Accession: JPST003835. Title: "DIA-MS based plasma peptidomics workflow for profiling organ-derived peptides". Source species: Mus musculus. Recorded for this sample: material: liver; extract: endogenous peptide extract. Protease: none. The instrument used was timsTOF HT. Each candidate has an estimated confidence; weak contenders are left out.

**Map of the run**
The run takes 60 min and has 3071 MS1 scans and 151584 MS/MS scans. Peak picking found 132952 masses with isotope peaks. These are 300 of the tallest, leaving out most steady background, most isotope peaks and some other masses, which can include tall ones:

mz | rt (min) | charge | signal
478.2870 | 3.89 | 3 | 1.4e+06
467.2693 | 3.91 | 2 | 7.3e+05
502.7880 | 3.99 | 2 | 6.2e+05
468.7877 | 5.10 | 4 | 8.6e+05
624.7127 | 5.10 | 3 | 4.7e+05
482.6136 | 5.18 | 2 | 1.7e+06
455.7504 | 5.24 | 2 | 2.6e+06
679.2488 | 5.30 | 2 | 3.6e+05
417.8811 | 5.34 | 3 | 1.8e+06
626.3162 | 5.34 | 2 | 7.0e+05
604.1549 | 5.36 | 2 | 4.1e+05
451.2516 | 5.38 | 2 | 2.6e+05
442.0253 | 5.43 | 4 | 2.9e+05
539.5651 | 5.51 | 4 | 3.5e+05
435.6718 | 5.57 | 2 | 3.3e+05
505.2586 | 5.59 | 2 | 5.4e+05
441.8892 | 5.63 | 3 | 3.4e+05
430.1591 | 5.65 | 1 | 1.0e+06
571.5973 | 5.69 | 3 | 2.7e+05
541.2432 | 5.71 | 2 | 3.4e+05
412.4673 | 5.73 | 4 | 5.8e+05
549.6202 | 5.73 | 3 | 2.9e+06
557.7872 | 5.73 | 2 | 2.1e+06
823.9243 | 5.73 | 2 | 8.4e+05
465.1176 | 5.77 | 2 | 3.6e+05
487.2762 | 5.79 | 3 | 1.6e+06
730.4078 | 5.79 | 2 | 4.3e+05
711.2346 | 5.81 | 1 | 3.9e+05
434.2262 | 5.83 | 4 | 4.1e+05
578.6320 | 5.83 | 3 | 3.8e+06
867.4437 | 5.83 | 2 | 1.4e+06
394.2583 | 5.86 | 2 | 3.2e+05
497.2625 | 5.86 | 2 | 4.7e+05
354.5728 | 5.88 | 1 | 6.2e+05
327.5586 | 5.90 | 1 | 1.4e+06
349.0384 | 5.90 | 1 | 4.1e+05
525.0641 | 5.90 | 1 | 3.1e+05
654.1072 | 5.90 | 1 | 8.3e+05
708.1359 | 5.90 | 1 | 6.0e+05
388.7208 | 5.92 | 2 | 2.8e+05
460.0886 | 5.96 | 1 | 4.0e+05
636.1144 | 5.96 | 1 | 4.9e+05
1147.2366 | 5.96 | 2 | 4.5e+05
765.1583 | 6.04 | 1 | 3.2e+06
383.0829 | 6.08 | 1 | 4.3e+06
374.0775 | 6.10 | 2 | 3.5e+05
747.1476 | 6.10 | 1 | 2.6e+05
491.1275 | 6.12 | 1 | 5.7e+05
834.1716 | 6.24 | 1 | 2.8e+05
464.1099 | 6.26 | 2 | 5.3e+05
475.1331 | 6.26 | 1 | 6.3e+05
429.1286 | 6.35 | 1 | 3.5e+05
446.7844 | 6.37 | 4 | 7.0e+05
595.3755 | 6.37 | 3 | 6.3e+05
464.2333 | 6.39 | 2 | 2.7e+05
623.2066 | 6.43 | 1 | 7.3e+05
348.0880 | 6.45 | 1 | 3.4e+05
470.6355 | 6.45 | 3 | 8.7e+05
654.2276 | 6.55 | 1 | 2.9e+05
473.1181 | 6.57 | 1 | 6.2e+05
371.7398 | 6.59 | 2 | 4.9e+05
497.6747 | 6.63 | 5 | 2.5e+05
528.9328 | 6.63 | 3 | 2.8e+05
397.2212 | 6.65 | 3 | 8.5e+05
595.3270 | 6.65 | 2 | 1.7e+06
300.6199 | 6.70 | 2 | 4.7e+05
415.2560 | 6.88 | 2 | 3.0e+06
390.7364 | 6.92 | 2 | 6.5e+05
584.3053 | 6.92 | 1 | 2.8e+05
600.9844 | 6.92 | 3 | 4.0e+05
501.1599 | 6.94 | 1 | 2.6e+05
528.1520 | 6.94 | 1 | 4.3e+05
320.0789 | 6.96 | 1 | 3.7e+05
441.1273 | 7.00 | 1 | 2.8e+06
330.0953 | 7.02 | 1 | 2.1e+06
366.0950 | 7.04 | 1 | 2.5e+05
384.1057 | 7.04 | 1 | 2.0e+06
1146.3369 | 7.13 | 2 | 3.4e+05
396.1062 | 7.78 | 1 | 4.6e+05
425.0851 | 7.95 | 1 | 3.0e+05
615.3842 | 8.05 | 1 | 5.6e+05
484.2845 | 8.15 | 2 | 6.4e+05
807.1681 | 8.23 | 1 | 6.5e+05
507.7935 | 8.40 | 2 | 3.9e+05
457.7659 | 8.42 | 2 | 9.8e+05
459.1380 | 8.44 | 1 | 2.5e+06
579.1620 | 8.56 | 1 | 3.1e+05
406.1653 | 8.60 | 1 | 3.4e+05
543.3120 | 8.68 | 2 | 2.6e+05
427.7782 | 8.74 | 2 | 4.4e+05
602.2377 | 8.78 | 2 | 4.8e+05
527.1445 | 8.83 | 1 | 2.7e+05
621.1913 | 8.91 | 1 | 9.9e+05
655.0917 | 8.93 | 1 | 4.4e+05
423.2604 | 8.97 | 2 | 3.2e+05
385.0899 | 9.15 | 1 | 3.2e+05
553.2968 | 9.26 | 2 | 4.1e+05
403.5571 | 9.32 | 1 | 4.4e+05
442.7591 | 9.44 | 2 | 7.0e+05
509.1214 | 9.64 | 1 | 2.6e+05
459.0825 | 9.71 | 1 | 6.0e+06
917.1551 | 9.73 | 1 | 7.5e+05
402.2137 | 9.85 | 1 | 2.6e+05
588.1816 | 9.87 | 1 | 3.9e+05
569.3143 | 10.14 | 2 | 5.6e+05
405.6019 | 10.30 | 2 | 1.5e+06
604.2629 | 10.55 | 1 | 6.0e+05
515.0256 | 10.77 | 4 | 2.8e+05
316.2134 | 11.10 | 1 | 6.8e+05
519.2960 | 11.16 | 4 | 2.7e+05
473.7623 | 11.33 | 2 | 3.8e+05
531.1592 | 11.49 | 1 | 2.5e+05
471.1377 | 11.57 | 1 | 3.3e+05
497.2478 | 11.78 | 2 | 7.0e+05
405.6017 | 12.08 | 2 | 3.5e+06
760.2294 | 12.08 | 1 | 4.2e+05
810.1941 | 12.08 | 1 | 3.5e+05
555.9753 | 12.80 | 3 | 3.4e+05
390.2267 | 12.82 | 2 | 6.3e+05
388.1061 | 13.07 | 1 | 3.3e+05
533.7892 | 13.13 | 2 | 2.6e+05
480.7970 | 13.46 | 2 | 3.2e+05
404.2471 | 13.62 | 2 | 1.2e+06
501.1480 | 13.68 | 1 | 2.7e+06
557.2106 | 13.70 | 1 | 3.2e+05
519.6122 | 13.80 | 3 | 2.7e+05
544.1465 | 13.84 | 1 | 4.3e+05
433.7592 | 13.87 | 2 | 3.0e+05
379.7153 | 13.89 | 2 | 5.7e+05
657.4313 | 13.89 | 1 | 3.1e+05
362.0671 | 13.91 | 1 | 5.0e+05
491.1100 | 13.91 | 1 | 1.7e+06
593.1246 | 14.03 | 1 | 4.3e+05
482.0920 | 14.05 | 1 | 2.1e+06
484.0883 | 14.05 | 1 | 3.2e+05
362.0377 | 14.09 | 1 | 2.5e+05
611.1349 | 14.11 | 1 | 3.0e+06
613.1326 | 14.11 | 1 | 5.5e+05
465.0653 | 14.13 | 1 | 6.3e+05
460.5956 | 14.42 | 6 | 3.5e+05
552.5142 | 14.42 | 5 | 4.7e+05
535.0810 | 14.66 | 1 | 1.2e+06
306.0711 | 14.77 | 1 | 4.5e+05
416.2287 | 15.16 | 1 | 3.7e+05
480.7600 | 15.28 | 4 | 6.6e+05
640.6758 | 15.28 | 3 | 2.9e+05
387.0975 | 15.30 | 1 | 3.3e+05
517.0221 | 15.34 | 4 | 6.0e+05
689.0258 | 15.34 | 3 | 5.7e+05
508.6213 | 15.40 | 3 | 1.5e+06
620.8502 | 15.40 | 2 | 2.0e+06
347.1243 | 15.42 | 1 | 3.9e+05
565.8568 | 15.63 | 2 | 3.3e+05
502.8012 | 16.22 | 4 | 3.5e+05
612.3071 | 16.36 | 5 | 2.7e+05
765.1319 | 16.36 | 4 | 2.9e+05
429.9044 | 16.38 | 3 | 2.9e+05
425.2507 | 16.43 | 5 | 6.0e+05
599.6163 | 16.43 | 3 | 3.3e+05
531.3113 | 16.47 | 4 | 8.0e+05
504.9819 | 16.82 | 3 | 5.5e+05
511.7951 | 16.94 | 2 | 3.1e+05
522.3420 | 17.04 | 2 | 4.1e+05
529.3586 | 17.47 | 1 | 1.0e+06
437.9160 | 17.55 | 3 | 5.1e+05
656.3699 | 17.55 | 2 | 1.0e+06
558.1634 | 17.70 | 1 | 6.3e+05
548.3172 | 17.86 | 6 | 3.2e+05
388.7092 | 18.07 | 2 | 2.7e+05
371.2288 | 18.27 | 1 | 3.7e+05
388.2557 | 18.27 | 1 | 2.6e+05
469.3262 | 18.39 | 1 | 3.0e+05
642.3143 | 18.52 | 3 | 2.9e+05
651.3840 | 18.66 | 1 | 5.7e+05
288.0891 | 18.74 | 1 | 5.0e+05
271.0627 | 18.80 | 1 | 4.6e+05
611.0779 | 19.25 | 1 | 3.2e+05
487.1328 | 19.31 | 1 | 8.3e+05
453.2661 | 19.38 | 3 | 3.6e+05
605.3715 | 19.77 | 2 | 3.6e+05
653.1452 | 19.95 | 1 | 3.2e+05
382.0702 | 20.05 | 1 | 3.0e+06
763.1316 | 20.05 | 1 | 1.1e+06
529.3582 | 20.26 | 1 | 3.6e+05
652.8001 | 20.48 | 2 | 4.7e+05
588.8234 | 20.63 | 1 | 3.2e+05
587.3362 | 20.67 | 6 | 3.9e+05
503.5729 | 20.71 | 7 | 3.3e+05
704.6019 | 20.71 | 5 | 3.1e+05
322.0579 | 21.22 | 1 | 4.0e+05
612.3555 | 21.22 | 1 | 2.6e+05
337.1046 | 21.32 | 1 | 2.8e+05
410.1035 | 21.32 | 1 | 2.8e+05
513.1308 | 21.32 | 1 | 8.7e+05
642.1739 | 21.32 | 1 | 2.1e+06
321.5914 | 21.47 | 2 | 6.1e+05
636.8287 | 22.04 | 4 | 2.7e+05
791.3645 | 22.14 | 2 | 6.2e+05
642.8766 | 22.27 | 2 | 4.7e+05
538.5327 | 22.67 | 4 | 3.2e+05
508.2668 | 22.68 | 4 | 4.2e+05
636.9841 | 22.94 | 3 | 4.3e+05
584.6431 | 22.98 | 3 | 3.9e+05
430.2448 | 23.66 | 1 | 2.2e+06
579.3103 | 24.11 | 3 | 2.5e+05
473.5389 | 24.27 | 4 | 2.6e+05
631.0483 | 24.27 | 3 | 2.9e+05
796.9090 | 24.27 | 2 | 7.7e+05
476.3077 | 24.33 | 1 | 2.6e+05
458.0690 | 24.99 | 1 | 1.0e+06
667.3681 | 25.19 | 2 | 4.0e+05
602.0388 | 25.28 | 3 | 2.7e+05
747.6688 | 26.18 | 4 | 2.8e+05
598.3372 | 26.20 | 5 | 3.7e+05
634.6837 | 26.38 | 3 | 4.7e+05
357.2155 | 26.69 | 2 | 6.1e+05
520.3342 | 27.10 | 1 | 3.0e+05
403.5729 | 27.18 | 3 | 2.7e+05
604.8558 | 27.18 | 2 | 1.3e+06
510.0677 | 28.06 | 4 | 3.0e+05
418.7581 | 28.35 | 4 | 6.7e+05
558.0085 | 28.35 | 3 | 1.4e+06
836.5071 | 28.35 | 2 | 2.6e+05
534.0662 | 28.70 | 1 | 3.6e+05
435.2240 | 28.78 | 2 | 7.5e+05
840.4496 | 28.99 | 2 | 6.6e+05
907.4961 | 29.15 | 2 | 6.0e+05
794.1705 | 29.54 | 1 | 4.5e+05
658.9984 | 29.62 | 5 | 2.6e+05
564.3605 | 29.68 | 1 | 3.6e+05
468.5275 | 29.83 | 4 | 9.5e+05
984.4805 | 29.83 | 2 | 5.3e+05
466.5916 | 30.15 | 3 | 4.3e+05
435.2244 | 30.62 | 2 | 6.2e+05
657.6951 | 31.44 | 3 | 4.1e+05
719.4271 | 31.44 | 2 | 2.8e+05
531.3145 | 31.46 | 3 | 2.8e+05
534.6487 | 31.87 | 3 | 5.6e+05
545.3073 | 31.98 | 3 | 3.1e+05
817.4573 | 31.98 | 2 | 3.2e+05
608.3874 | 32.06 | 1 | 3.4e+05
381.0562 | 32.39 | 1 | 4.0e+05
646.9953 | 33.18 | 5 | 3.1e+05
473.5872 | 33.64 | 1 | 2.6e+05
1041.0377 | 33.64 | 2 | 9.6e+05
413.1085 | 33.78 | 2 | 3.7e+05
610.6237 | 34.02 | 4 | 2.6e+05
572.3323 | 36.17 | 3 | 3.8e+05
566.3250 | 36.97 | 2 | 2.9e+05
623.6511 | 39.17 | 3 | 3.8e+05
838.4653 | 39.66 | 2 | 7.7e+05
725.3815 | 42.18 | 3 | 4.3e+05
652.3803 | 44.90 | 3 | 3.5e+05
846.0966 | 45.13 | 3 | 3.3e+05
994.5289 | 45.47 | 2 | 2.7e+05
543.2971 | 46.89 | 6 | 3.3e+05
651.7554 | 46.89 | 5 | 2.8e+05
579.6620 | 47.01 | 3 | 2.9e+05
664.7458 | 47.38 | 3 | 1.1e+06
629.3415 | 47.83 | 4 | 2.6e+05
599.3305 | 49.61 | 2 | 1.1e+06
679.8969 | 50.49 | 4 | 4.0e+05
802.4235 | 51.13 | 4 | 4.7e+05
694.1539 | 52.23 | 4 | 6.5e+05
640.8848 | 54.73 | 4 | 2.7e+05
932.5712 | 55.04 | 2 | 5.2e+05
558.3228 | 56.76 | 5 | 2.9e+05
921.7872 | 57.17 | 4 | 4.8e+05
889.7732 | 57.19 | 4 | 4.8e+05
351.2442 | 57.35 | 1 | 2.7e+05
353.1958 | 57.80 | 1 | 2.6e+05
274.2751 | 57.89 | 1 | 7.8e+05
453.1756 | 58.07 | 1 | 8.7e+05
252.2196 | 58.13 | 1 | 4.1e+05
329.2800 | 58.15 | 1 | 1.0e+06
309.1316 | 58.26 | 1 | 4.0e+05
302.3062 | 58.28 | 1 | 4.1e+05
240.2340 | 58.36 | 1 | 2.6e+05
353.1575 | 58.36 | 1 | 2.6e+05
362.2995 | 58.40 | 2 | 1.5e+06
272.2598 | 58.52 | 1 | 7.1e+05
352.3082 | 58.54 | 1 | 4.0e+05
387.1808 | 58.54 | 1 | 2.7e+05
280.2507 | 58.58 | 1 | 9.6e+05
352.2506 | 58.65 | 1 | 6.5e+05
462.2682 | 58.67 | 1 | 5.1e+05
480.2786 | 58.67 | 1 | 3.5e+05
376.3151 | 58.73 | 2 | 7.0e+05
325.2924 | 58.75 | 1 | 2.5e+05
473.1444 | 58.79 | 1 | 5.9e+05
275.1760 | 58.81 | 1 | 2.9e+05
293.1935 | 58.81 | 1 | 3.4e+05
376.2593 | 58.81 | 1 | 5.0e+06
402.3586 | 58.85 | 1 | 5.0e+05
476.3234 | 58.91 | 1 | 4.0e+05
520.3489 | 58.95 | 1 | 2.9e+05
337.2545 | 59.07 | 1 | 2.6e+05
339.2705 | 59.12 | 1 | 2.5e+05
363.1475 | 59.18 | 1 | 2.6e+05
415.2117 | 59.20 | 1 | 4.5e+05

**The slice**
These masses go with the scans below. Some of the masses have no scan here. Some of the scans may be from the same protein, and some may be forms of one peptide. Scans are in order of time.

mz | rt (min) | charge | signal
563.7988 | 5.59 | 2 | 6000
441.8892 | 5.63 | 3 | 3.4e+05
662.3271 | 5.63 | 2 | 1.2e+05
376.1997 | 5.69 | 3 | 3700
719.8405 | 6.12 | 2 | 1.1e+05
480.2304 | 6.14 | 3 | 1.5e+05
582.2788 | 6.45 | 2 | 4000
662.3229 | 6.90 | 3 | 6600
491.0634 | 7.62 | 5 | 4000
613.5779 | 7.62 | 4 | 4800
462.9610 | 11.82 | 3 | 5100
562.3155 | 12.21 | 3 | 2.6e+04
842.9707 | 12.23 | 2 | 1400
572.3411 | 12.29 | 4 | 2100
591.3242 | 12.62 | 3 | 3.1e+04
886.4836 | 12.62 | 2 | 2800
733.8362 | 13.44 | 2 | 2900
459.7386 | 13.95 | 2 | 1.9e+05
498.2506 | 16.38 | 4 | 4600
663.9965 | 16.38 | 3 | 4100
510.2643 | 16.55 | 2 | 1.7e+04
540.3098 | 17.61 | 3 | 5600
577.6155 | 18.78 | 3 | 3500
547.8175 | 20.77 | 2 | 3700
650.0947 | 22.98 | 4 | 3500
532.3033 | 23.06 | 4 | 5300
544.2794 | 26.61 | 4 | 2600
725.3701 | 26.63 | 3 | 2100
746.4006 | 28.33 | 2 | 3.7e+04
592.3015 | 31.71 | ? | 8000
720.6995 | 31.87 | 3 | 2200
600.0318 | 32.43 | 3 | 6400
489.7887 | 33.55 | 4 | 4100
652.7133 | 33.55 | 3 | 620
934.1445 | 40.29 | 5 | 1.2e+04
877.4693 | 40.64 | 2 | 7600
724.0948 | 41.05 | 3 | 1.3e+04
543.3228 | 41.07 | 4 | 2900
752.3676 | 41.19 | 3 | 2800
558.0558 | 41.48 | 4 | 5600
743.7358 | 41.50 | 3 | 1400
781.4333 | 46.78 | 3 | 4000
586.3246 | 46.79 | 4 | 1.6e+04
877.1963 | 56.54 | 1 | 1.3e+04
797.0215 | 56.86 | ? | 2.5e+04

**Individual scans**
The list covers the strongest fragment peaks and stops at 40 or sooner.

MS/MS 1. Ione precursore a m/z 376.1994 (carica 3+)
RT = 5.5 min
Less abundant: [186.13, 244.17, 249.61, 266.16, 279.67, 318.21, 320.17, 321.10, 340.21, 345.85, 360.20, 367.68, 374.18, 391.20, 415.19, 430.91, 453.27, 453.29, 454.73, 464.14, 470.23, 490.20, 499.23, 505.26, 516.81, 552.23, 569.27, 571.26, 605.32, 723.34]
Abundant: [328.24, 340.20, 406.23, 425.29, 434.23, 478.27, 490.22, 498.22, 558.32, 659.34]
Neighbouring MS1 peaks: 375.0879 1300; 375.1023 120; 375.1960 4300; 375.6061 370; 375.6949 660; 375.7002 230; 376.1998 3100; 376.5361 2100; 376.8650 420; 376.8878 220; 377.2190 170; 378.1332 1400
Annotated peaks:
y6: 558.32
y6^2: 279.67
b4: 498.22
b4^2: 249.61
b5: 569.27
b7: 723.34
b9^2: 454.73
b4-64: 434.23
b5-64: 505.26
b5-17: 552.23
b7-64: 659.34
int PGKG: 340.20
Call: GRM[Oxidation]HAPGKGLS (90%)

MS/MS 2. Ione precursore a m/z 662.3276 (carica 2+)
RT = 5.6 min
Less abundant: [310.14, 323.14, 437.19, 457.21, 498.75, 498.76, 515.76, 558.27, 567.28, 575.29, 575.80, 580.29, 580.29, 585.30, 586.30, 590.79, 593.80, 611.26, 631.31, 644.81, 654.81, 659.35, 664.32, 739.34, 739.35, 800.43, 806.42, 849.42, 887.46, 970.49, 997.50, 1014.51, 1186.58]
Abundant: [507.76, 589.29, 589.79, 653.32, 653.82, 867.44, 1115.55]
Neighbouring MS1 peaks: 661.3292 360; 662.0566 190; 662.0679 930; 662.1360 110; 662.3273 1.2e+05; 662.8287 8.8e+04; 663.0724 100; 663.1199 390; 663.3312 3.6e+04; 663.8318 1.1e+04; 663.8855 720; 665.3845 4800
Annotated peaks:
y2: 310.14
y3: 457.21
y4: 585.30
y6: 800.43
y7: 887.46
y9: 1115.55
y9^2: 558.27
y10: 1186.58
y10^2: 593.80
b3: 323.14
b4: 437.19
b6: 611.26
b7: 739.35
b8: 867.44
b9: 1014.51
b9^2: 507.76
b10^2: 589.29
b8-18: 849.42
b9-17: 997.50
b9-18^2: 498.75
b10-18^2: 580.29
prec-18^2: 653.32
prec-17^2: 653.82
b10^2 isotope: 589.79
Call: HANNSSKKFYQ (99%)

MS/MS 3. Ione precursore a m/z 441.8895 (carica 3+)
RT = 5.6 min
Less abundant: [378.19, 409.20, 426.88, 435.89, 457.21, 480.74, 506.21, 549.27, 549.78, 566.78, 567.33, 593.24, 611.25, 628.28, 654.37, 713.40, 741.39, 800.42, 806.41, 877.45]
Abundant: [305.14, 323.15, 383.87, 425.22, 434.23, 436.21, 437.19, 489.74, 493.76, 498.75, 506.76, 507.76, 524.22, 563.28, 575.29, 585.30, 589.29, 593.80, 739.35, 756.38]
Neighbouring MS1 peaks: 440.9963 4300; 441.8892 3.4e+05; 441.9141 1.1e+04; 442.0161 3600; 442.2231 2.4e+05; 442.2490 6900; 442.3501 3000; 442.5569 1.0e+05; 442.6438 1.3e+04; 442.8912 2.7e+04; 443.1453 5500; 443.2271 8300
Same neutral mass as scan 2, in a different charge state and at about the same time. Shared peaks include that scan's b6, b7, b9^2, b10^2, y3, y4, y6 and y10^2.
Annotated peaks:
y3: 457.21
y4: 585.30
y5: 713.40
y6: 800.42
y10^2: 593.80
b3: 323.15
b4: 437.19
b5: 524.22
b6: 611.25
b7: 739.35
b8^2: 434.23
b9^2: 507.76
b10^2: 589.29
y9-18^2: 549.27
b3-18: 305.14
b5-18: 506.21
b6-18: 593.24
b8-18^2: 425.22
b9-18^2: 498.75
a4: 409.20
prec-18^3: 435.89
prec-17^3: 436.21
int KKFY: 567.33
Call: HANNSSKKFYQ (99%)

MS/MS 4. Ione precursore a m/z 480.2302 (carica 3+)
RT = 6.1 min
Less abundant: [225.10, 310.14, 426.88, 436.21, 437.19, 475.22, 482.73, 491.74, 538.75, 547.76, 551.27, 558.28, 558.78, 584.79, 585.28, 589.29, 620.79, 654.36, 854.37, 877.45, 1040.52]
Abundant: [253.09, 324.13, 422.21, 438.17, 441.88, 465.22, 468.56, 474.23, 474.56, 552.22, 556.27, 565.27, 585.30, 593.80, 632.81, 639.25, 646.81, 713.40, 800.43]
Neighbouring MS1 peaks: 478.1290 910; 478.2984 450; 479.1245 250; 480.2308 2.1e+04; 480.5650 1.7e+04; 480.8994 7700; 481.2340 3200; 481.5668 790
Relative to scan 3, the neutral mass is about 115.02 Da heavier. Shared peaks include that scan's y4, y5, y6 and y10^2. Moved by the same mass, divided by the ion's charge: that scan's b3 to 438.17 (b4 here), b4 to 552.22 (b5 here), b5 to 639.25 (b6 here), b7 to 854.37 (b8 here), b8^2 to 491.74 (b9^2 here).
Annotated peaks:
y2: 310.14
y4: 585.30
y5: 713.40
y6: 800.43
y9^2: 558.28
y10^2: 593.80
y11^3: 441.88
b2: 253.09
b3: 324.13
b4: 438.17
b5: 552.22
b6: 639.25
b8: 854.37
b9^2: 491.74
b10^2: 565.27
b11^2: 646.81
y10-18^2: 584.79
y10-17^2: 585.28
b9-18^2: 482.73
b10-18^2: 556.27
a2: 225.10
prec-18^3: 474.23
prec-17^3: 474.56
int HANN: 437.19
y9^2 isotope: 558.78
Call: DHANNSSKKFYQ (99%)

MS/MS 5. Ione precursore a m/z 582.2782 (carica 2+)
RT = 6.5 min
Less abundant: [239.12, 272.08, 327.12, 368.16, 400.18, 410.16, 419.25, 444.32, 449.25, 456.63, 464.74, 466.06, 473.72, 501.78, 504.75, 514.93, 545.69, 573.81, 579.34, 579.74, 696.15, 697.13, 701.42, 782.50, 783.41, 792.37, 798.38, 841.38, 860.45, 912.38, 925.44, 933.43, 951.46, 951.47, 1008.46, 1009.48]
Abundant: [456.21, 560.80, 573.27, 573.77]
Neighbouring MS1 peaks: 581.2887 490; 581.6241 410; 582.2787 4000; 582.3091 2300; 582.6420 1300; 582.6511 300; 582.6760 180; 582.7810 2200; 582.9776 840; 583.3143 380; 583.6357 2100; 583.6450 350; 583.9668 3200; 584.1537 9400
Annotated peaks:
y9: 925.44
b2: 239.12
b3: 368.16
b9: 951.46
b10: 1008.46
b10^2: 504.75
y10-17: 1009.48
b9-18: 933.43
prec-18^2: 573.27
prec-17^2: 573.77
int QSPS: 400.18
Call: HTEQSPSALGH (90%)

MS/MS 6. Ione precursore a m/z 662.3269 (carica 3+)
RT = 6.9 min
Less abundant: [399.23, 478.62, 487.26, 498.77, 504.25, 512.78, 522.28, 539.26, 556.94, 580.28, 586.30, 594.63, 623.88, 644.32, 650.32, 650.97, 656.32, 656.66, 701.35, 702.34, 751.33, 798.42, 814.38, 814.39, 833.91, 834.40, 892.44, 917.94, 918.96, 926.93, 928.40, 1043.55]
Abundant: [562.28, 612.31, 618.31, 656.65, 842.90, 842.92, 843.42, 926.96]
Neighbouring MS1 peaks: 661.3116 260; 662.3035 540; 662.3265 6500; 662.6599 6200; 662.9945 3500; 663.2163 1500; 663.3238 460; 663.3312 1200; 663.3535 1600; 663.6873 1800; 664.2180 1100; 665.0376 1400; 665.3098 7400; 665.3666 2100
Annotated peaks:
y8: 814.38
b10^2: 586.30
b15^2: 842.90
b17^2: 926.96
b9-18^2: 512.78
b15-18^2: 833.91
b15-17^2: 834.40
b17-18^2: 917.94
prec-18^3: 656.32
prec-17^3: 656.65
Call: EKKEVVEEAENGRDAPAN (60%); alternatively none of these (40%)

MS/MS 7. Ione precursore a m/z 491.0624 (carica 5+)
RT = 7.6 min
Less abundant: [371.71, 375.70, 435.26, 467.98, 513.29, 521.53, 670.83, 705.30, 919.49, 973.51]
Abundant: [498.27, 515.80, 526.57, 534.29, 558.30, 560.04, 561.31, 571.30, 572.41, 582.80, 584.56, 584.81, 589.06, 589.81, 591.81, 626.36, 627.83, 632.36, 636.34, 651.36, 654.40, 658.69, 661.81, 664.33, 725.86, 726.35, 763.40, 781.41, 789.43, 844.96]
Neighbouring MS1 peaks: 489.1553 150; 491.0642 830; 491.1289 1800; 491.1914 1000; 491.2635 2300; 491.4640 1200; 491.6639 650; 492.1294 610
Annotated peaks:
y4: 498.27
y5: 626.36
y6: 789.43
y8^2: 515.80
y14^2: 844.96
b5: 561.31
b6: 632.36
b7: 763.40
b11^2: 582.80
int EKIY: 534.29
Call: VARYAAMKEGSQEKIYKKHDV (90%)

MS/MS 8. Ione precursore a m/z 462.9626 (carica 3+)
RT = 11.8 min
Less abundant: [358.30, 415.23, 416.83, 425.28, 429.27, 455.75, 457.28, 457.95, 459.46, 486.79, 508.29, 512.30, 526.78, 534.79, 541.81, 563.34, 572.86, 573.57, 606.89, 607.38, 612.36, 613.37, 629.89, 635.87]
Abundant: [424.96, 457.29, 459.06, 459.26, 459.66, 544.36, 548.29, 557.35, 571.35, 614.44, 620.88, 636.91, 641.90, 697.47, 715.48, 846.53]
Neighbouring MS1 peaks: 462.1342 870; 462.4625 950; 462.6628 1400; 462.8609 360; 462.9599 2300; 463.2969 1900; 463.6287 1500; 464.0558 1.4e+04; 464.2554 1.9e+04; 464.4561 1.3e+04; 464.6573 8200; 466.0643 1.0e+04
Annotated peaks:
y5: 614.44
y6: 715.48
y7: 846.53
y9^2: 544.36
y11^2: 636.91
b10^2: 571.35
b11^2: 620.88
y6-18: 697.47
b11-17^2: 612.36
prec-17^3: 457.29
Call: NGKKLMTVRIVK (99%)

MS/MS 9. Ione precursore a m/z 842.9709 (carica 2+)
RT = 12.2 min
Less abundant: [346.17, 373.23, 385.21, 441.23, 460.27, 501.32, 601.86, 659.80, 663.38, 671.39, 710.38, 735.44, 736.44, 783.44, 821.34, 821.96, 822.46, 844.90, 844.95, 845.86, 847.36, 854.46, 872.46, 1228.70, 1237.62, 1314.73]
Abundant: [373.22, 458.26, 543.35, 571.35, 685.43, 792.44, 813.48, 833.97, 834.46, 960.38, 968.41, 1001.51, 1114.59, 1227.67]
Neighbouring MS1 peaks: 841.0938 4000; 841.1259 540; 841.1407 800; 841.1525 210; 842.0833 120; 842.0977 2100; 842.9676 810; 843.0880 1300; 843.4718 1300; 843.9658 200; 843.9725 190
Annotated peaks:
y3: 373.22
y4: 501.32
y7: 872.46
y8: 1001.51
y9: 1114.59
y10: 1227.67
y13^2: 792.44
b4: 458.26
b5: 571.35
b7: 813.48
b13^2: 783.44
y7-18: 854.46
b4-17: 441.23
a5: 543.35
prec-18^2: 833.97
prec-17^2: 834.46
Call: TDKLIIENQEKPRT (99%)

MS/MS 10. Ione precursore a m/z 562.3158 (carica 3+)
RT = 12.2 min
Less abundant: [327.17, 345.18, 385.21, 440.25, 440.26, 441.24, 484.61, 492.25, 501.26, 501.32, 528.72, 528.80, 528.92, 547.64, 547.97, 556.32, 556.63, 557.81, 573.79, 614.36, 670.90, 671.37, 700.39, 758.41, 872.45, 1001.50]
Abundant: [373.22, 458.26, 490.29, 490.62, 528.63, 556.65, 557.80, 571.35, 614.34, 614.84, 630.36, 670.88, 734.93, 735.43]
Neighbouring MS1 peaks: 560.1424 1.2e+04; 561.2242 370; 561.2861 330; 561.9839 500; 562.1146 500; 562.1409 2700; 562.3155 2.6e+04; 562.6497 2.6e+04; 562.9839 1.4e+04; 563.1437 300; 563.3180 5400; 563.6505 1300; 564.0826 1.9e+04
The same neutral mass as scan 9, in a different charge state and at about the same time. The peaks in common include that scan's b4, b5, y3, y4, y7 and y8.
Annotated peaks:
y3: 373.22
y4: 501.32
y5: 630.36
y6: 758.41
y7: 872.45
y8: 1001.50
y8^2: 501.26
y9^2: 557.80
y10^2: 614.34
y11^2: 670.88
y12^2: 734.93
y12^3: 490.29
y13^3: 528.63
b3: 345.18
b4: 458.26
b5: 571.35
y8-18^2: 492.25
b3-18: 327.17
b4-18: 440.25
b4-17: 441.24
prec-17^3: 556.63
y12^2 isotope: 735.43
Call: TDKLIIENQEKPRT (99%)

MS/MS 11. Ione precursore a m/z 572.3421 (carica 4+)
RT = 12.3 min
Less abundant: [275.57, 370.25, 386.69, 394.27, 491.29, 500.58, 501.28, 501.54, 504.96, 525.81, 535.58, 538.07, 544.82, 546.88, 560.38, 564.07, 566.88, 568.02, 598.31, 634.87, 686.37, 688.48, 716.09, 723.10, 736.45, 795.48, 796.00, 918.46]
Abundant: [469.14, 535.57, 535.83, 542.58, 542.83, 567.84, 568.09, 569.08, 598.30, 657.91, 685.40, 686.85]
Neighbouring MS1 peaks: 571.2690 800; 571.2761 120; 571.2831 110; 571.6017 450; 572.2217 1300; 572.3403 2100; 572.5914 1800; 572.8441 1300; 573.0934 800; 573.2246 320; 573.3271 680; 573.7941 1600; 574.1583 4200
Annotated peaks:
y5: 560.38
y7^2: 394.27
y12^2: 657.91
b5: 598.30
b12^2: 686.37
b18^3: 685.40
b19^3: 723.10
prec-18^4: 567.84
prec-18^4 isotope: 568.09
Call: RGQQQVFKGLNDKVKKKALT (90%)

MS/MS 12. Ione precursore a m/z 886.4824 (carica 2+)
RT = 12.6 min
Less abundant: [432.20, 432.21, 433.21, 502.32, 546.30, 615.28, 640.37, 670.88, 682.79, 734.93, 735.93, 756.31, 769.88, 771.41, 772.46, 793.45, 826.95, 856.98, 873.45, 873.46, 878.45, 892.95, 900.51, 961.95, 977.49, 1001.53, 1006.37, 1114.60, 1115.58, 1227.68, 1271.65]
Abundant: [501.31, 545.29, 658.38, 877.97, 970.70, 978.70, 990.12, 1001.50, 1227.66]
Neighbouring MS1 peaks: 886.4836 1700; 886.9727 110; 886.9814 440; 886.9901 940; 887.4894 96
Relative to scan 9, this peptide measures about 87.02 Da heavier. The peaks in common include scan 9's y4, y8, y9 and y10. Shifted by that mass, divided by the ion's charge: scan 9's b4 to 545.29 (b5 here), b5 to 658.38 (b6 here), b7 to 900.51 (b8 here), b13^2 to 826.95 (b14^2 here).
Annotated peaks:
y4: 501.31
y8: 1001.50
y9: 1114.60
y10: 1227.68
y11^2: 670.88
y12^2: 734.93
b4: 432.21
b5: 545.29
b6: 658.38
b8: 900.51
b11: 1271.65
b14^2: 826.95
b6-18: 640.37
prec-17^2: 877.97
Call: STDKLIIENQEKPRT (99%)

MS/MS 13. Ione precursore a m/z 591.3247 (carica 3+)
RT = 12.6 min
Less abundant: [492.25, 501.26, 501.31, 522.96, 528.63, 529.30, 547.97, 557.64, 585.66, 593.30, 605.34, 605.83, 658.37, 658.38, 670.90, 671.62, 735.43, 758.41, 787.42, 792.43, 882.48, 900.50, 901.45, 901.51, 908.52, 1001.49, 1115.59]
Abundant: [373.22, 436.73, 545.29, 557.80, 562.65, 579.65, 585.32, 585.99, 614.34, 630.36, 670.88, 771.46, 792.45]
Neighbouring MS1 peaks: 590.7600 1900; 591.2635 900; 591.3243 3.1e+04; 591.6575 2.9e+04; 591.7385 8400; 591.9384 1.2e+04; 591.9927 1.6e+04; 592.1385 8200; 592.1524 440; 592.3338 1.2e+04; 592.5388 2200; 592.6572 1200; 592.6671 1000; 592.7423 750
The same neutral mass as scan 12, in a different charge state and at about the same time. Shared peaks include that scan's b5, b6, b8, y4, y8 and y11^2.
Annotated peaks:
y3: 373.22
y4: 501.31
y5: 630.36
y6: 758.41
y7^2: 436.73
y8: 1001.49
y8^2: 501.26
y9^2: 557.80
y10^2: 614.34
y11^2: 670.88
y13^2: 792.45
y13^3: 528.63
b5: 545.29
b6: 658.38
b7: 771.46
b8: 900.50
y8-18^2: 492.25
y10-18^2: 605.34
y10-17^2: 605.83
b8-18: 882.48
prec-18^3: 585.32
Call: STDKLIIENQEKPRT (99%)

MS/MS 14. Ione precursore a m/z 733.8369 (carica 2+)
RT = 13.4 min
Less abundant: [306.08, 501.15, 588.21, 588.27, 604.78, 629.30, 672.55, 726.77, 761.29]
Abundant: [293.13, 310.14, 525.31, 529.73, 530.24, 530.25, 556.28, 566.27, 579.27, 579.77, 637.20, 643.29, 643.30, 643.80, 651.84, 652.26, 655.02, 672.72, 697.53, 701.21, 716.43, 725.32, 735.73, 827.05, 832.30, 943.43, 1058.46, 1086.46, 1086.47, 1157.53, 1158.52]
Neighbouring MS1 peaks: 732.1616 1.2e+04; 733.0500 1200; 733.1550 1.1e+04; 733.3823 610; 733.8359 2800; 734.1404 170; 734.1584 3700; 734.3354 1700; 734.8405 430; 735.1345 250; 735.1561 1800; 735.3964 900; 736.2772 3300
Annotated peaks:
y2: 310.14
b5: 525.31
b9: 943.43
b10: 1058.46
b10^2: 529.73
b11: 1157.53
b11^2: 579.27
b12^2: 643.30
prec-17^2: 725.32
b11^2 isotope: 579.77
b12^2 isotope: 643.80
Call: AKPEVSSDEDVQY (90%)

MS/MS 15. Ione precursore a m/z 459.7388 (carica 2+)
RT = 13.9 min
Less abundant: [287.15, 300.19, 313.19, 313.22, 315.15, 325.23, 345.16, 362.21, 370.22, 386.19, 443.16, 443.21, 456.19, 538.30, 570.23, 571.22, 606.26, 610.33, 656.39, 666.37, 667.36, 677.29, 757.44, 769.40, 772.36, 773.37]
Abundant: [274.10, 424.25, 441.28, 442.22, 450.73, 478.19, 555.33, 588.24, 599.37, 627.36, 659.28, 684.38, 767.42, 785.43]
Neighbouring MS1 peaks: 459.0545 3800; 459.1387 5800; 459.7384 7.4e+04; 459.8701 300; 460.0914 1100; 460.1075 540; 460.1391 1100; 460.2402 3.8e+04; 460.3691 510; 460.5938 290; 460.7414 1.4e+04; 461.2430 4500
Annotated peaks:
y4: 478.19
y5: 606.26
y6: 677.29
b3: 313.22
b4: 441.28
b5: 627.36
b6: 684.38
b7: 785.43
y3-18: 274.10
y5-18: 588.24
y6-18: 659.28
y7-18: 772.36
b4-17: 424.25
b5-17: 610.33
b6-18: 666.37
b6-17: 667.36
b7-18: 767.42
a5: 599.37
a6: 656.39
a7: 757.44
prec-18^2: 450.73
int QW-28: 287.15
int IAQ: 313.19
int QW: 315.15
int WGT: 345.16
int AQW: 386.19
int AQWG: 443.21
Call: KIAQWGTD (99%)

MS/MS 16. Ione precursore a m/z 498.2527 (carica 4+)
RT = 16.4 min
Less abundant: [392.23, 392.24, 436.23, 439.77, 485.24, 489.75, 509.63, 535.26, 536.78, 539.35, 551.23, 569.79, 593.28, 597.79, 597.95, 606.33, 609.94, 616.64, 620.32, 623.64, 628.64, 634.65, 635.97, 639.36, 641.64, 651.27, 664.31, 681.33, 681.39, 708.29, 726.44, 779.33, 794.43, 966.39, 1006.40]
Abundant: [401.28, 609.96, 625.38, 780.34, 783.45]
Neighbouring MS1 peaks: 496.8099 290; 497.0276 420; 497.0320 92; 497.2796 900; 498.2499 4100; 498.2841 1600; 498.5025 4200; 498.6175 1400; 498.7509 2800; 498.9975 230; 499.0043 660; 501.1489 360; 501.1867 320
Annotated peaks:
y3: 401.28
y5: 625.38
y7: 783.45
y7^2: 392.23
y11^2: 606.33
b5: 535.26
b6: 664.31
b7: 779.33
y8-18^2: 439.77
Call: AGSRYEDSNNLGTSHLLR (90%)

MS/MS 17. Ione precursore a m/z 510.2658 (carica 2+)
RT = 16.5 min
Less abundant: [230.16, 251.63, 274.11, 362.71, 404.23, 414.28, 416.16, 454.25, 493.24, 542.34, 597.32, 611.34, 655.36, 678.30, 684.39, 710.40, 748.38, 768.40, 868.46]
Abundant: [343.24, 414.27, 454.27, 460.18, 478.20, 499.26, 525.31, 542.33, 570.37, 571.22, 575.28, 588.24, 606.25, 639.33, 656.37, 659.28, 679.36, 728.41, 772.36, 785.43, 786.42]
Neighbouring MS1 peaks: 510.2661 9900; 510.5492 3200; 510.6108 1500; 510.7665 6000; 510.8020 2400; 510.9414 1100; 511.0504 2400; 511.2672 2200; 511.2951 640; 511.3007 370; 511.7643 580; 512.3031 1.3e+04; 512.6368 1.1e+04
Against scan 15, the neutral mass is about 101.05 Da heavier. Recurring here: scan 15's y4 and y5. Moved by the same mass: scan 15's b3 to 414.27 (b4 here), b4 to 542.33 (b5 here), b5 to 728.41 (b6 here), b6 to 785.43 (b7 here).
Annotated peaks:
y4: 478.20
y5: 606.25
b3: 343.24
b4: 414.27
b5: 542.33
b6: 728.41
b7: 785.43
y3-18: 274.11
y4-18: 460.18
y5-18: 588.24
y6-18: 659.28
y7-18: 772.36
b5-17: 525.31
b6-18: 710.40
b7-17: 768.40
Call: TKIAQWGTD (99%)

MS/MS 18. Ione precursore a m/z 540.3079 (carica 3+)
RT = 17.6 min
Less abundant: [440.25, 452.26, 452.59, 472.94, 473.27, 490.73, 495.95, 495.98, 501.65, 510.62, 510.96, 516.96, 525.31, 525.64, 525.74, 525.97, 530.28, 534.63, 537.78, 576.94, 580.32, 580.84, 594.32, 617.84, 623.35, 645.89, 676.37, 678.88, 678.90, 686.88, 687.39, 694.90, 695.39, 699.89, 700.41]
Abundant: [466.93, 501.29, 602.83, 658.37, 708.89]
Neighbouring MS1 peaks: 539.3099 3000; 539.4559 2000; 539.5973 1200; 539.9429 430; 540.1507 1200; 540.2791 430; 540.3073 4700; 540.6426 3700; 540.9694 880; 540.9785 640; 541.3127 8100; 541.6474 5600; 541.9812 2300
Annotated peaks:
y12^2: 695.39
b10^2: 537.78
b11^2: 594.32
b12^2: 658.37
b13^2: 708.89
y12-17^2: 686.88
b13-18^2: 699.89
prec-17^3: 534.63
Call: TGAREAAFRNIKTIA (90%)

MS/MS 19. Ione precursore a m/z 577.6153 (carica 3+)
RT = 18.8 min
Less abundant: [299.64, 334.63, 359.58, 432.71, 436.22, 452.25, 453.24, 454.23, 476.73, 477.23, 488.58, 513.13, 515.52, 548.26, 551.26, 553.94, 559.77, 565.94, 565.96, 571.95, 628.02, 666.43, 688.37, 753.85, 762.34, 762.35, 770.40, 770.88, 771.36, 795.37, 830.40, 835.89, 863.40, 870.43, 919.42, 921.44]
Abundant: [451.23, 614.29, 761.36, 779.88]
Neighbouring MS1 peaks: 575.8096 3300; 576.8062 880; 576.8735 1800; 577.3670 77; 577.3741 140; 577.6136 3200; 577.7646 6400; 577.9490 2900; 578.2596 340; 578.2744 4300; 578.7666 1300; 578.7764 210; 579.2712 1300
Annotated peaks:
y3: 451.23
y4: 614.29
y5: 761.36
y7: 919.42
y13^2: 779.88
y14^2: 830.40
y13-17^2: 771.36
b8-17: 795.37
b10-18^2: 476.73
b10-17^2: 477.23
Call: ATGPRQSNGTFYEFR (90%)

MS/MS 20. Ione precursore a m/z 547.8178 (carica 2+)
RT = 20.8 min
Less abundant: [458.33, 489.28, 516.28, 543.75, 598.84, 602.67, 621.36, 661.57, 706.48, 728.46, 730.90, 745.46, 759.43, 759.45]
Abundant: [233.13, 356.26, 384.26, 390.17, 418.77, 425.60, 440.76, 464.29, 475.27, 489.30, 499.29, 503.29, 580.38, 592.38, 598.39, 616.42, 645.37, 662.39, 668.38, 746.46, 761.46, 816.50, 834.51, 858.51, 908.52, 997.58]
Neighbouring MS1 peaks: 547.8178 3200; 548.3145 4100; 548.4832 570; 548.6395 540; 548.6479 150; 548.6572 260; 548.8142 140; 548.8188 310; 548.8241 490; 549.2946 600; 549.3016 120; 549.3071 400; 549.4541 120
Annotated peaks:
y4: 464.29
y5: 592.38
y7: 834.51
y8: 997.58
y8^2: 499.29
b3: 390.17
b6: 759.43
b7: 858.51
b8^2: 503.29
y7-18: 816.50
a2: 233.13
int KKV: 356.26
Call: PYEIKKVFA (99%)

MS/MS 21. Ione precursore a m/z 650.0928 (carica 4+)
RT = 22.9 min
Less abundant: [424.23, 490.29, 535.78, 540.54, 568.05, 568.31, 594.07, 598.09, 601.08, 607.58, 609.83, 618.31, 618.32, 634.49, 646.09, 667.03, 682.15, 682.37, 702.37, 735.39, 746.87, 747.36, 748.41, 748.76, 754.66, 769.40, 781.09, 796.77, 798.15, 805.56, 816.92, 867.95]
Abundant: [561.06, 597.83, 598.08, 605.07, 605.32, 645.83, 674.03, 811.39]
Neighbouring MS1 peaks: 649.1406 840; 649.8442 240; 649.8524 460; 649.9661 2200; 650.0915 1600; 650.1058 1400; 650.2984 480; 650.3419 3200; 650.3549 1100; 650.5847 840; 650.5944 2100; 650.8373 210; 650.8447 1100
Annotated peaks:
y5: 735.39
y18^3: 682.37
b12^2: 618.31
b15^2: 746.87
b16^2: 811.39
prec-17^4: 645.83
prec-17^4 isotope: 646.09
Call: RNPANRLGSGPDGAEEIKRHIFY (60%); alternatively none of these (40%)

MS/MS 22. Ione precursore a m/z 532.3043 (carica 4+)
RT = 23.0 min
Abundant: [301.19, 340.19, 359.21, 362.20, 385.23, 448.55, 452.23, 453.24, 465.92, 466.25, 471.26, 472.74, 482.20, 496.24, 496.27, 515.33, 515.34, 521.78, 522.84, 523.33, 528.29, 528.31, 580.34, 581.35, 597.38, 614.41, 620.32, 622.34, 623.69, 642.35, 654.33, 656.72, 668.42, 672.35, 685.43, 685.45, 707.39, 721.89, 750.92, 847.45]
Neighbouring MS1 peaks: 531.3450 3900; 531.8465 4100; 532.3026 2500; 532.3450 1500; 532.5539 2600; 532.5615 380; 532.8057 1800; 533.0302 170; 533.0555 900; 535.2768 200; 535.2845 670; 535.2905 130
Annotated peaks:
y4: 515.33
y5: 614.41
y6: 685.45
y17^3: 623.69
b3: 359.21
b4: 496.27
b6^2: 362.20
b9^2: 521.78
y3-17: 385.23
y5-17: 597.38
y6-17: 668.42
y14-17^2: 750.92
Call: TRTHINYGVKGDVAVIRIN (90%)

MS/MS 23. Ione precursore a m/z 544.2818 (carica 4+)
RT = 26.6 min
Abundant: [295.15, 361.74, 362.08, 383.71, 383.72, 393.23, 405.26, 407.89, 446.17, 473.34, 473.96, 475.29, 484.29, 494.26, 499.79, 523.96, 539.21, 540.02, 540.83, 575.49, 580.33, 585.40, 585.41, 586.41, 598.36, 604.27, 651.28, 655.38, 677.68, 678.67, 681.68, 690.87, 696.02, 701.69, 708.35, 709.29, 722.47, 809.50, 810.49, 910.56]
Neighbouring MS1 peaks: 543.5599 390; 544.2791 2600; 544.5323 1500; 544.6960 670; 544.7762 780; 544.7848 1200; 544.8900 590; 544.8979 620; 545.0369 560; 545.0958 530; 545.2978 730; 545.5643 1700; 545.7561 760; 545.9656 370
Against scan 16, this peptide measures about 184.12 Da heavier. Moved by the same mass, divided by the ion's charge: scan 16's y3 to 585.41 (y5 here), y5 to 809.50 (y7 here), y7^2 to 484.29 (y9^2 here).
Annotated peaks:
y5: 585.41
y6: 722.47
y6^2: 361.74
y7: 809.50
y7^2: 405.26
y8: 910.56
y9^2: 484.29
y10^2: 540.83
y19^3: 701.69
b11^2: 604.27
b10-17^2: 539.21
prec-17^4: 540.02
Call: AGSRYEDSNNLGTSHLLRLA (90%)

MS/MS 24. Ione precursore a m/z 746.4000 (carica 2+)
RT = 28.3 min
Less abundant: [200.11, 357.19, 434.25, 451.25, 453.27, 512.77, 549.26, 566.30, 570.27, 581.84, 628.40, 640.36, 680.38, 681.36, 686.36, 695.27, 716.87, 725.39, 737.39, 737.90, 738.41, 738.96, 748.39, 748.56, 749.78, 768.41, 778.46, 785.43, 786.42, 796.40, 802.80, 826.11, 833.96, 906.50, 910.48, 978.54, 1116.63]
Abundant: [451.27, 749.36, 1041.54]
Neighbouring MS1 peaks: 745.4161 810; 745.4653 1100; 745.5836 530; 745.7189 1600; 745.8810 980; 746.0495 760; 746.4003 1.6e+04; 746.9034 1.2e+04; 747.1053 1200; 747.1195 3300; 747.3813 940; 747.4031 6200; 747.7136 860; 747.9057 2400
Annotated peaks:
y3: 451.27
y4: 566.30
y6: 778.46
y7: 906.50
b10: 1041.54
y9-17: 1116.63
y12-17^2: 681.36
b8-17: 796.40
Call: [Acetyl]-AASSRAQVLDLYR (90%)

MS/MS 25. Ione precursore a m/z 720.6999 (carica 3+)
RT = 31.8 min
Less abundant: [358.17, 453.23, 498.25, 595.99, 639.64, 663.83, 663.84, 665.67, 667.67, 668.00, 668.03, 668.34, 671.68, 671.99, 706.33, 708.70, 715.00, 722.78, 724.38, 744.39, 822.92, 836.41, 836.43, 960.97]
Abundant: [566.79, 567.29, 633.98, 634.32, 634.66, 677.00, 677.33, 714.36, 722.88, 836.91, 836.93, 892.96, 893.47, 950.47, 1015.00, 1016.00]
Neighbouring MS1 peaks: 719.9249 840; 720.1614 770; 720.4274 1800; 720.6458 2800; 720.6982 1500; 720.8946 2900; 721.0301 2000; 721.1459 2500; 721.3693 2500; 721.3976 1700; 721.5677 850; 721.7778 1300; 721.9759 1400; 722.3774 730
Annotated peaks:
y16^2: 836.91
b10^2: 453.23
b12^2: 566.79
b14^2: 663.84
b15^2: 714.36
b17^2: 836.41
b18^2: 892.96
b19^2: 950.47
b20^2: 1015.00
y3-18: 358.17
b12^2 isotope: 567.29
b18^2 isotope: 893.47
Call: SGKKSMAASGNLGHTPFLDEL (90%)

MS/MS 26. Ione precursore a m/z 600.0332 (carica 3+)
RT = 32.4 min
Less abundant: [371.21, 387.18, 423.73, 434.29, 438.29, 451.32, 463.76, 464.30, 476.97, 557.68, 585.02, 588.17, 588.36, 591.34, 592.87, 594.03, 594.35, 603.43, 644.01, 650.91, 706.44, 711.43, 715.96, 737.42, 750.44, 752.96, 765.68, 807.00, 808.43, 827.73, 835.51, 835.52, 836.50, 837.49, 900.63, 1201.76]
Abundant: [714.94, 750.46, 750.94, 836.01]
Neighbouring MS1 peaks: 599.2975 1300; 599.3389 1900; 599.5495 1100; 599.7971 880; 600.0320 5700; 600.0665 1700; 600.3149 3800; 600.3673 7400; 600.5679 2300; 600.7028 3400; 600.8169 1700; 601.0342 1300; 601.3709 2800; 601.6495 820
Annotated peaks:
y8: 900.63
y11: 1201.76
y12^2: 650.91
y13^2: 714.94
y14^2: 750.46
y15^2: 807.00
y16^2: 835.51
y11-17^2: 592.87
y13-17^2: 706.44
prec-18^3: 594.03
prec-17^3: 594.35
Call: GAGIAQVSVDKGLKTLLK (90%)

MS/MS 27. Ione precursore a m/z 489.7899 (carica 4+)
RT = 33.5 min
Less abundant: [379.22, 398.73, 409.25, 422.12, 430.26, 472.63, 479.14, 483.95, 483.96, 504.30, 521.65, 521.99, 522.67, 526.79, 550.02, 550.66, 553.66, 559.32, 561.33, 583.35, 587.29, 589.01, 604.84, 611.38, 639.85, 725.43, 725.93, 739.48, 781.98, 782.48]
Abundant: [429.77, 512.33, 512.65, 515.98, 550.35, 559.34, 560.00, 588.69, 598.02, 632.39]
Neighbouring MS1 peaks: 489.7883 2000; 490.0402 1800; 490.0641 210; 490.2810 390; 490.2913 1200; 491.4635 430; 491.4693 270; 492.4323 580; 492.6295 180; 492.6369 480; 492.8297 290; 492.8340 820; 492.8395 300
Annotated peaks:
b4: 512.33
b5: 611.38
b6: 739.48
b8^2: 504.30
b9^3: 379.22
b10^2: 632.39
b11^2: 725.43
b11^3: 483.96
b12^2: 781.98
b12^3: 521.65
b13^3: 559.34
b7-18^2: 429.77
b7-17^2: 430.26
b11^2 isotope: 725.93
Call: RLLEVKHMKKWILDF (99%)

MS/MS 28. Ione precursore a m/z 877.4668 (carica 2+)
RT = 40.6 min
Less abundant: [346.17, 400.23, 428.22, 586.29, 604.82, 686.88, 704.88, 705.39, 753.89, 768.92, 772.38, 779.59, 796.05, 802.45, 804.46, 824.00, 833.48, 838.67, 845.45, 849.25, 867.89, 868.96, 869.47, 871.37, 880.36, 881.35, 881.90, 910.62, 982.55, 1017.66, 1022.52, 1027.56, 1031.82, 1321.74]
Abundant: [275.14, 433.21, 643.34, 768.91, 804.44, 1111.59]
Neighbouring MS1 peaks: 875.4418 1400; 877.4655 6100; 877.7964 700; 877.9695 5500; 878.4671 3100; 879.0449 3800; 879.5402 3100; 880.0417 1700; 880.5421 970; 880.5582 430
Annotated peaks:
y3: 275.14
y4: 346.17
y5: 433.21
y7: 643.34
y8: 772.38
y10: 1027.56
b5: 428.22
b9: 982.55
b10: 1111.59
b11^2: 604.82
b12: 1321.74
b13^2: 704.88
b15^2: 768.91
b16^2: 804.44
prec-17^2: 868.96
b13^2 isotope: 705.39
Call: AEGGLWLRVEPLSAGAQ (99%)

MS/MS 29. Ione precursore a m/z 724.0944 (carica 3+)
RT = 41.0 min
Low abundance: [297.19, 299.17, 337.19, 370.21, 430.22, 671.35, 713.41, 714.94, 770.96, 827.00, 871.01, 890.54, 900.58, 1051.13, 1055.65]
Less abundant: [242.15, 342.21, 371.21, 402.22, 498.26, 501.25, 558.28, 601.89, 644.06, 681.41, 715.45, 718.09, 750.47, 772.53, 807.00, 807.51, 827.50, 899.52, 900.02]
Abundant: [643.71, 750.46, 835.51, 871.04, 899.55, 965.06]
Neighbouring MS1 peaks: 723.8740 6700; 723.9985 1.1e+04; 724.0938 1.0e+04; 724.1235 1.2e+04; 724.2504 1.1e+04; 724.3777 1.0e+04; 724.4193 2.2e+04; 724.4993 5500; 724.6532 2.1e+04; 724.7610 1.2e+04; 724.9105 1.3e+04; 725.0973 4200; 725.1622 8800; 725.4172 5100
Compared with scan 26, this peptide measures about 372.18 Da heavier. Recurring here: that scan's y13^2, y14^2, y15^2 and y16^2.
Annotated peaks:
y7: 772.53
y13^2: 714.94
y14^2: 750.46
y15^2: 807.00
y16^2: 835.51
y17^2: 871.04
y18^2: 899.55
y19^2: 965.06
y19^3: 643.71
y20^3: 681.41
b3: 242.15
b5: 430.22
b6: 501.25
b7: 558.28
b8: 671.35
y16-17^2: 827.00
y18-18^2: 890.54
a5: 402.22
prec-18^3: 718.09
int AQV: 299.17
int GIAQ: 370.21
y16-17^2 isotope: 827.50
Call: AGLMGAGIAQVSVDKGLKTLLK (90%)

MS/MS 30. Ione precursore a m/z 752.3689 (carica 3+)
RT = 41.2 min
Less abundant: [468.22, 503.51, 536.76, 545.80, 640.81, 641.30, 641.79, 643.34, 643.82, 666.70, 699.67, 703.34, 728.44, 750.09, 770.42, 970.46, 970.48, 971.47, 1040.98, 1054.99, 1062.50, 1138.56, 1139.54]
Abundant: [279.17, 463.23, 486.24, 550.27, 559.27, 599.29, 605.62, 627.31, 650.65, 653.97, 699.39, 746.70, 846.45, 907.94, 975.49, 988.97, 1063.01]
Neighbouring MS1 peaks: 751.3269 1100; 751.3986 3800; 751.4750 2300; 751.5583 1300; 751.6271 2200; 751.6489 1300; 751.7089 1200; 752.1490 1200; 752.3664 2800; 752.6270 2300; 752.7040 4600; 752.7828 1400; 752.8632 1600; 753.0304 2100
Annotated peaks:
y2: 279.17
y5: 699.39
y6: 846.45
y7: 975.49
y8: 1138.56
b10: 970.46
b11^2: 559.27
b12^2: 640.81
b17^2: 988.97
b18^2: 1062.50
b11-18^2: 550.27
prec-17^3: 746.70
int RQSN: 486.24
b12^2 isotope: 641.30
b10 isotope: 971.47
Call: ATGPRQSNGTFYEFRTYFL (90%)

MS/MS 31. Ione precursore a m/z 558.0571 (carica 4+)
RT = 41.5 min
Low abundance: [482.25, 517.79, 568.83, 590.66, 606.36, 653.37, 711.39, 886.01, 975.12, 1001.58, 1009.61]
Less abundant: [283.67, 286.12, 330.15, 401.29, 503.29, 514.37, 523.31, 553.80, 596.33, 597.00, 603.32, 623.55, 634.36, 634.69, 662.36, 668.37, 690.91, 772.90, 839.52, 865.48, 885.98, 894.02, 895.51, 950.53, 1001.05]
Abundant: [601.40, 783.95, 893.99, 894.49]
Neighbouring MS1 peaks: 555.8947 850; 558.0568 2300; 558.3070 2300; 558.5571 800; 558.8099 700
Annotated peaks:
y3: 401.29
y4: 514.37
y5: 601.40
y7: 839.52
y9: 1009.61
y12^2: 690.91
y13^2: 783.95
y14^2: 865.48
y15^2: 893.99
y15^3: 596.33
y16^2: 950.53
y17^2: 1001.05
y18^3: 711.39
b3: 330.15
b5-18: 482.25
prec-17^4: 553.80
y15^2 isotope: 894.49
Call: PMTLGYWNTRGLTHSIRLL (99%)

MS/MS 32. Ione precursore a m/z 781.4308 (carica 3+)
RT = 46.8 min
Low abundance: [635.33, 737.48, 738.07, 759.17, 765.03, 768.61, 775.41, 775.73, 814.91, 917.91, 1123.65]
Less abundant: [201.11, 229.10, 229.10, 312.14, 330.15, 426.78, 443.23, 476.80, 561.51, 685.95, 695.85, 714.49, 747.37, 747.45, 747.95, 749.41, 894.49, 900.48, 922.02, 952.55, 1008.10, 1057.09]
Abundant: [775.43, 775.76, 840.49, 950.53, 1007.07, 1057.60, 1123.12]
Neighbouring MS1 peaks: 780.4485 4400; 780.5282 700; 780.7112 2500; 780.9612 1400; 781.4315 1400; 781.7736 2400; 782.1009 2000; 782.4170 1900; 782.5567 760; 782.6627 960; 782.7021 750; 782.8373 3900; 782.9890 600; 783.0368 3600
Compared with scan 31, this peptide measures about 113.07 Da heavier. Shared peaks include scan 31's b3. Shifted by that mass, divided by the ion's charge: that scan's y5 to 714.49 (y6 here), y12^2 to 747.45 (y13^2 here), y13^2 to 840.49 (y14^2 here), y14^2 to 922.02 (y15^2 here), y15^2 to 950.53 (y16^2 here).
Annotated peaks:
y6: 714.49
y8^2: 476.80
y13^2: 747.45
y14^2: 840.49
y15^2: 922.02
y16^2: 950.53
y17^2: 1007.07
y18^2: 1057.60
y19^2: 1123.12
b2: 229.10
b3: 330.15
b4: 443.23
b12^2: 695.85
b14^2: 814.91
b3-18: 312.14
a2: 201.11
prec-18^3: 775.43
prec-17^3: 775.76
y13^2 isotope: 747.95
Call: PMTLGYWNTRGLTHSIRLLL (90%)

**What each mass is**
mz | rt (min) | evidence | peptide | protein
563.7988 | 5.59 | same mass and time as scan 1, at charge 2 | GRM[Oxidation]HAPGKGLS | Rps13
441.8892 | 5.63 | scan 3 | HANNSSKKFYQ | Hadha
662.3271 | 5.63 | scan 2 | HANNSSKKFYQ | Hadha
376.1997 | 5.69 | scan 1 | GRM[Oxidation]HAPGKGLS | Rps13
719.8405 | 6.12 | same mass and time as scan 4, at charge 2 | DHANNSSKKFYQ | Hadha
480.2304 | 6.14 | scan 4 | DHANNSSKKFYQ | Hadha
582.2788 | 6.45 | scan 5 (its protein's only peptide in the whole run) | HTEQSPSALGH | Irf9 (rests on one peptide)
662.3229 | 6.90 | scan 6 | EKKEVVEEAENGRDAPAN (uncertain) | Ptma, if the peptide is right
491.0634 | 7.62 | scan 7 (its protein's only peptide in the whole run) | VARYAAMKEGSQEKIYKKHDV | Mmab (rests on one peptide)
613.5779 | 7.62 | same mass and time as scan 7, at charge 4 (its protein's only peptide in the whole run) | VARYAAMKEGSQEKIYKKHDV | Mmab (rests on one peptide)
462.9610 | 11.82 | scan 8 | NGKKLMTVRIVK | Rps5
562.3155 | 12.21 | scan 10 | TDKLIIENQEKPRT | Lyrm4
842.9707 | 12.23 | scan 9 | TDKLIIENQEKPRT | Lyrm4
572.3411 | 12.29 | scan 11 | RGQQQVFKGLNDKVKKKALT | Hadha
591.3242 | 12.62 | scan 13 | STDKLIIENQEKPRT | Lyrm4
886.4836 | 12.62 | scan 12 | STDKLIIENQEKPRT | Lyrm4
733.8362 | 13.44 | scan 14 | AKPEVSSDEDVQY | Hadha
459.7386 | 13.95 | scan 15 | KIAQWGTD | Gstm3
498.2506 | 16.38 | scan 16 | AGSRYEDSNNLGTSHLLR | Uqcrc2
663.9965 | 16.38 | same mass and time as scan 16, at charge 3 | AGSRYEDSNNLGTSHLLR | Uqcrc2
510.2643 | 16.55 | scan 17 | TKIAQWGTD | Gstm3
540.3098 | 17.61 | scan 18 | TGAREAAFRNIKTIA | Rps5
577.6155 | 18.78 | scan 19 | ATGPRQSNGTFYEFR | Nipsnap3b
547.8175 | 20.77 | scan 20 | PYEIKKVFA | Wdr1
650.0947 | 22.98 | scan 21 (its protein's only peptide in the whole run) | RNPANRLGSGPDGAEEIKRHIFY (uncertain) | Rps6ka1, if the peptide is right (rests on one peptide)
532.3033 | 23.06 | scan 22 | TRTHINYGVKGDVAVIRIN | Hadha
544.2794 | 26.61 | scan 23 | AGSRYEDSNNLGTSHLLRLA | Uqcrc2
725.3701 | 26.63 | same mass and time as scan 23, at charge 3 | AGSRYEDSNNLGTSHLLRLA | Uqcrc2
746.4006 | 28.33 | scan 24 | [Acetyl]-AASSRAQVLDLYR | Lyrm4
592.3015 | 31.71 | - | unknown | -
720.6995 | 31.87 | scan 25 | SGKKSMAASGNLGHTPFLDEL | Uqcrc2
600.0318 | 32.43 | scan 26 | GAGIAQVSVDKGLKTLLK | Hadha
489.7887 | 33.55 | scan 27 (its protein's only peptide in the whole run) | RLLEVKHMKKWILDF | Prcp (rests on one peptide)
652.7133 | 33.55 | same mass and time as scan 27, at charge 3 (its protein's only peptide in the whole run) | RLLEVKHMKKWILDF | Prcp (rests on one peptide)
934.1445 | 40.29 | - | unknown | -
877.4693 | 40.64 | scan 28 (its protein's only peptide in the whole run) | AEGGLWLRVEPLSAGAQ | Cyp4f13 (rests on one peptide)
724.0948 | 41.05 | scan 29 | AGLMGAGIAQVSVDKGLKTLLK | Hadha
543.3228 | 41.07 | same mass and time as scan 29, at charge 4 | AGLMGAGIAQVSVDKGLKTLLK | Hadha
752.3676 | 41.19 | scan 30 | ATGPRQSNGTFYEFRTYFL | Nipsnap3b
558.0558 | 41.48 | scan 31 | PMTLGYWNTRGLTHSIRLL | Gstm3
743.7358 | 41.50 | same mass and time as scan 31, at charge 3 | PMTLGYWNTRGLTHSIRLL | Gstm3
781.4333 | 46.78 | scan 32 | PMTLGYWNTRGLTHSIRLLL | Gstm3
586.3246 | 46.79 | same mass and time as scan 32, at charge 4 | PMTLGYWNTRGLTHSIRLLL | Gstm3
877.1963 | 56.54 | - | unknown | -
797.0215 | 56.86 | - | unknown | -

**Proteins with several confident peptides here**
- Scans 2, 3, 4, 11, 14, 22, 26 and 29: 7 peptides of Trifunctional enzyme subunit alpha, mitochondrial (Hadha, Q8BMS1). These scans cover residues 37-55, 369-390, 399-418, 663-675 and 752-763 of its 763 residues.
- Scans 8 and 18: 2 peptides of Small ribosomal subunit protein uS7 (Rps5, P97461). These scans cover residues 83-94 and 156-170 of its 204 residues.
- Scans 9, 10, 12, 13 and 24: 3 peptides of LYR motif-containing protein 4 (Lyrm4, Q8K215). These scans cover residues 2-14 and 77-91 of its 91 residues.
- Scans 15, 17, 31 and 32: 4 peptides of Glutathione S-transferase Mu 3 (Gstm3, P19639). These scans cover residues 2-21 and 210-218 of its 218 residues.
- Scans 16, 23 and 25: 3 peptides of Cytochrome b-c1 complex subunit 2, mitochondrial (Uqcrc2, Q9DB77). These scans cover residues 67-86 and 433-453 of its 453 residues.
- Scans 19 and 30: 2 peptides of Protein NipSnap homolog 3B (Nipsnap3b, Q9CQE1). These scans cover residues 26-44 of its 247 residues.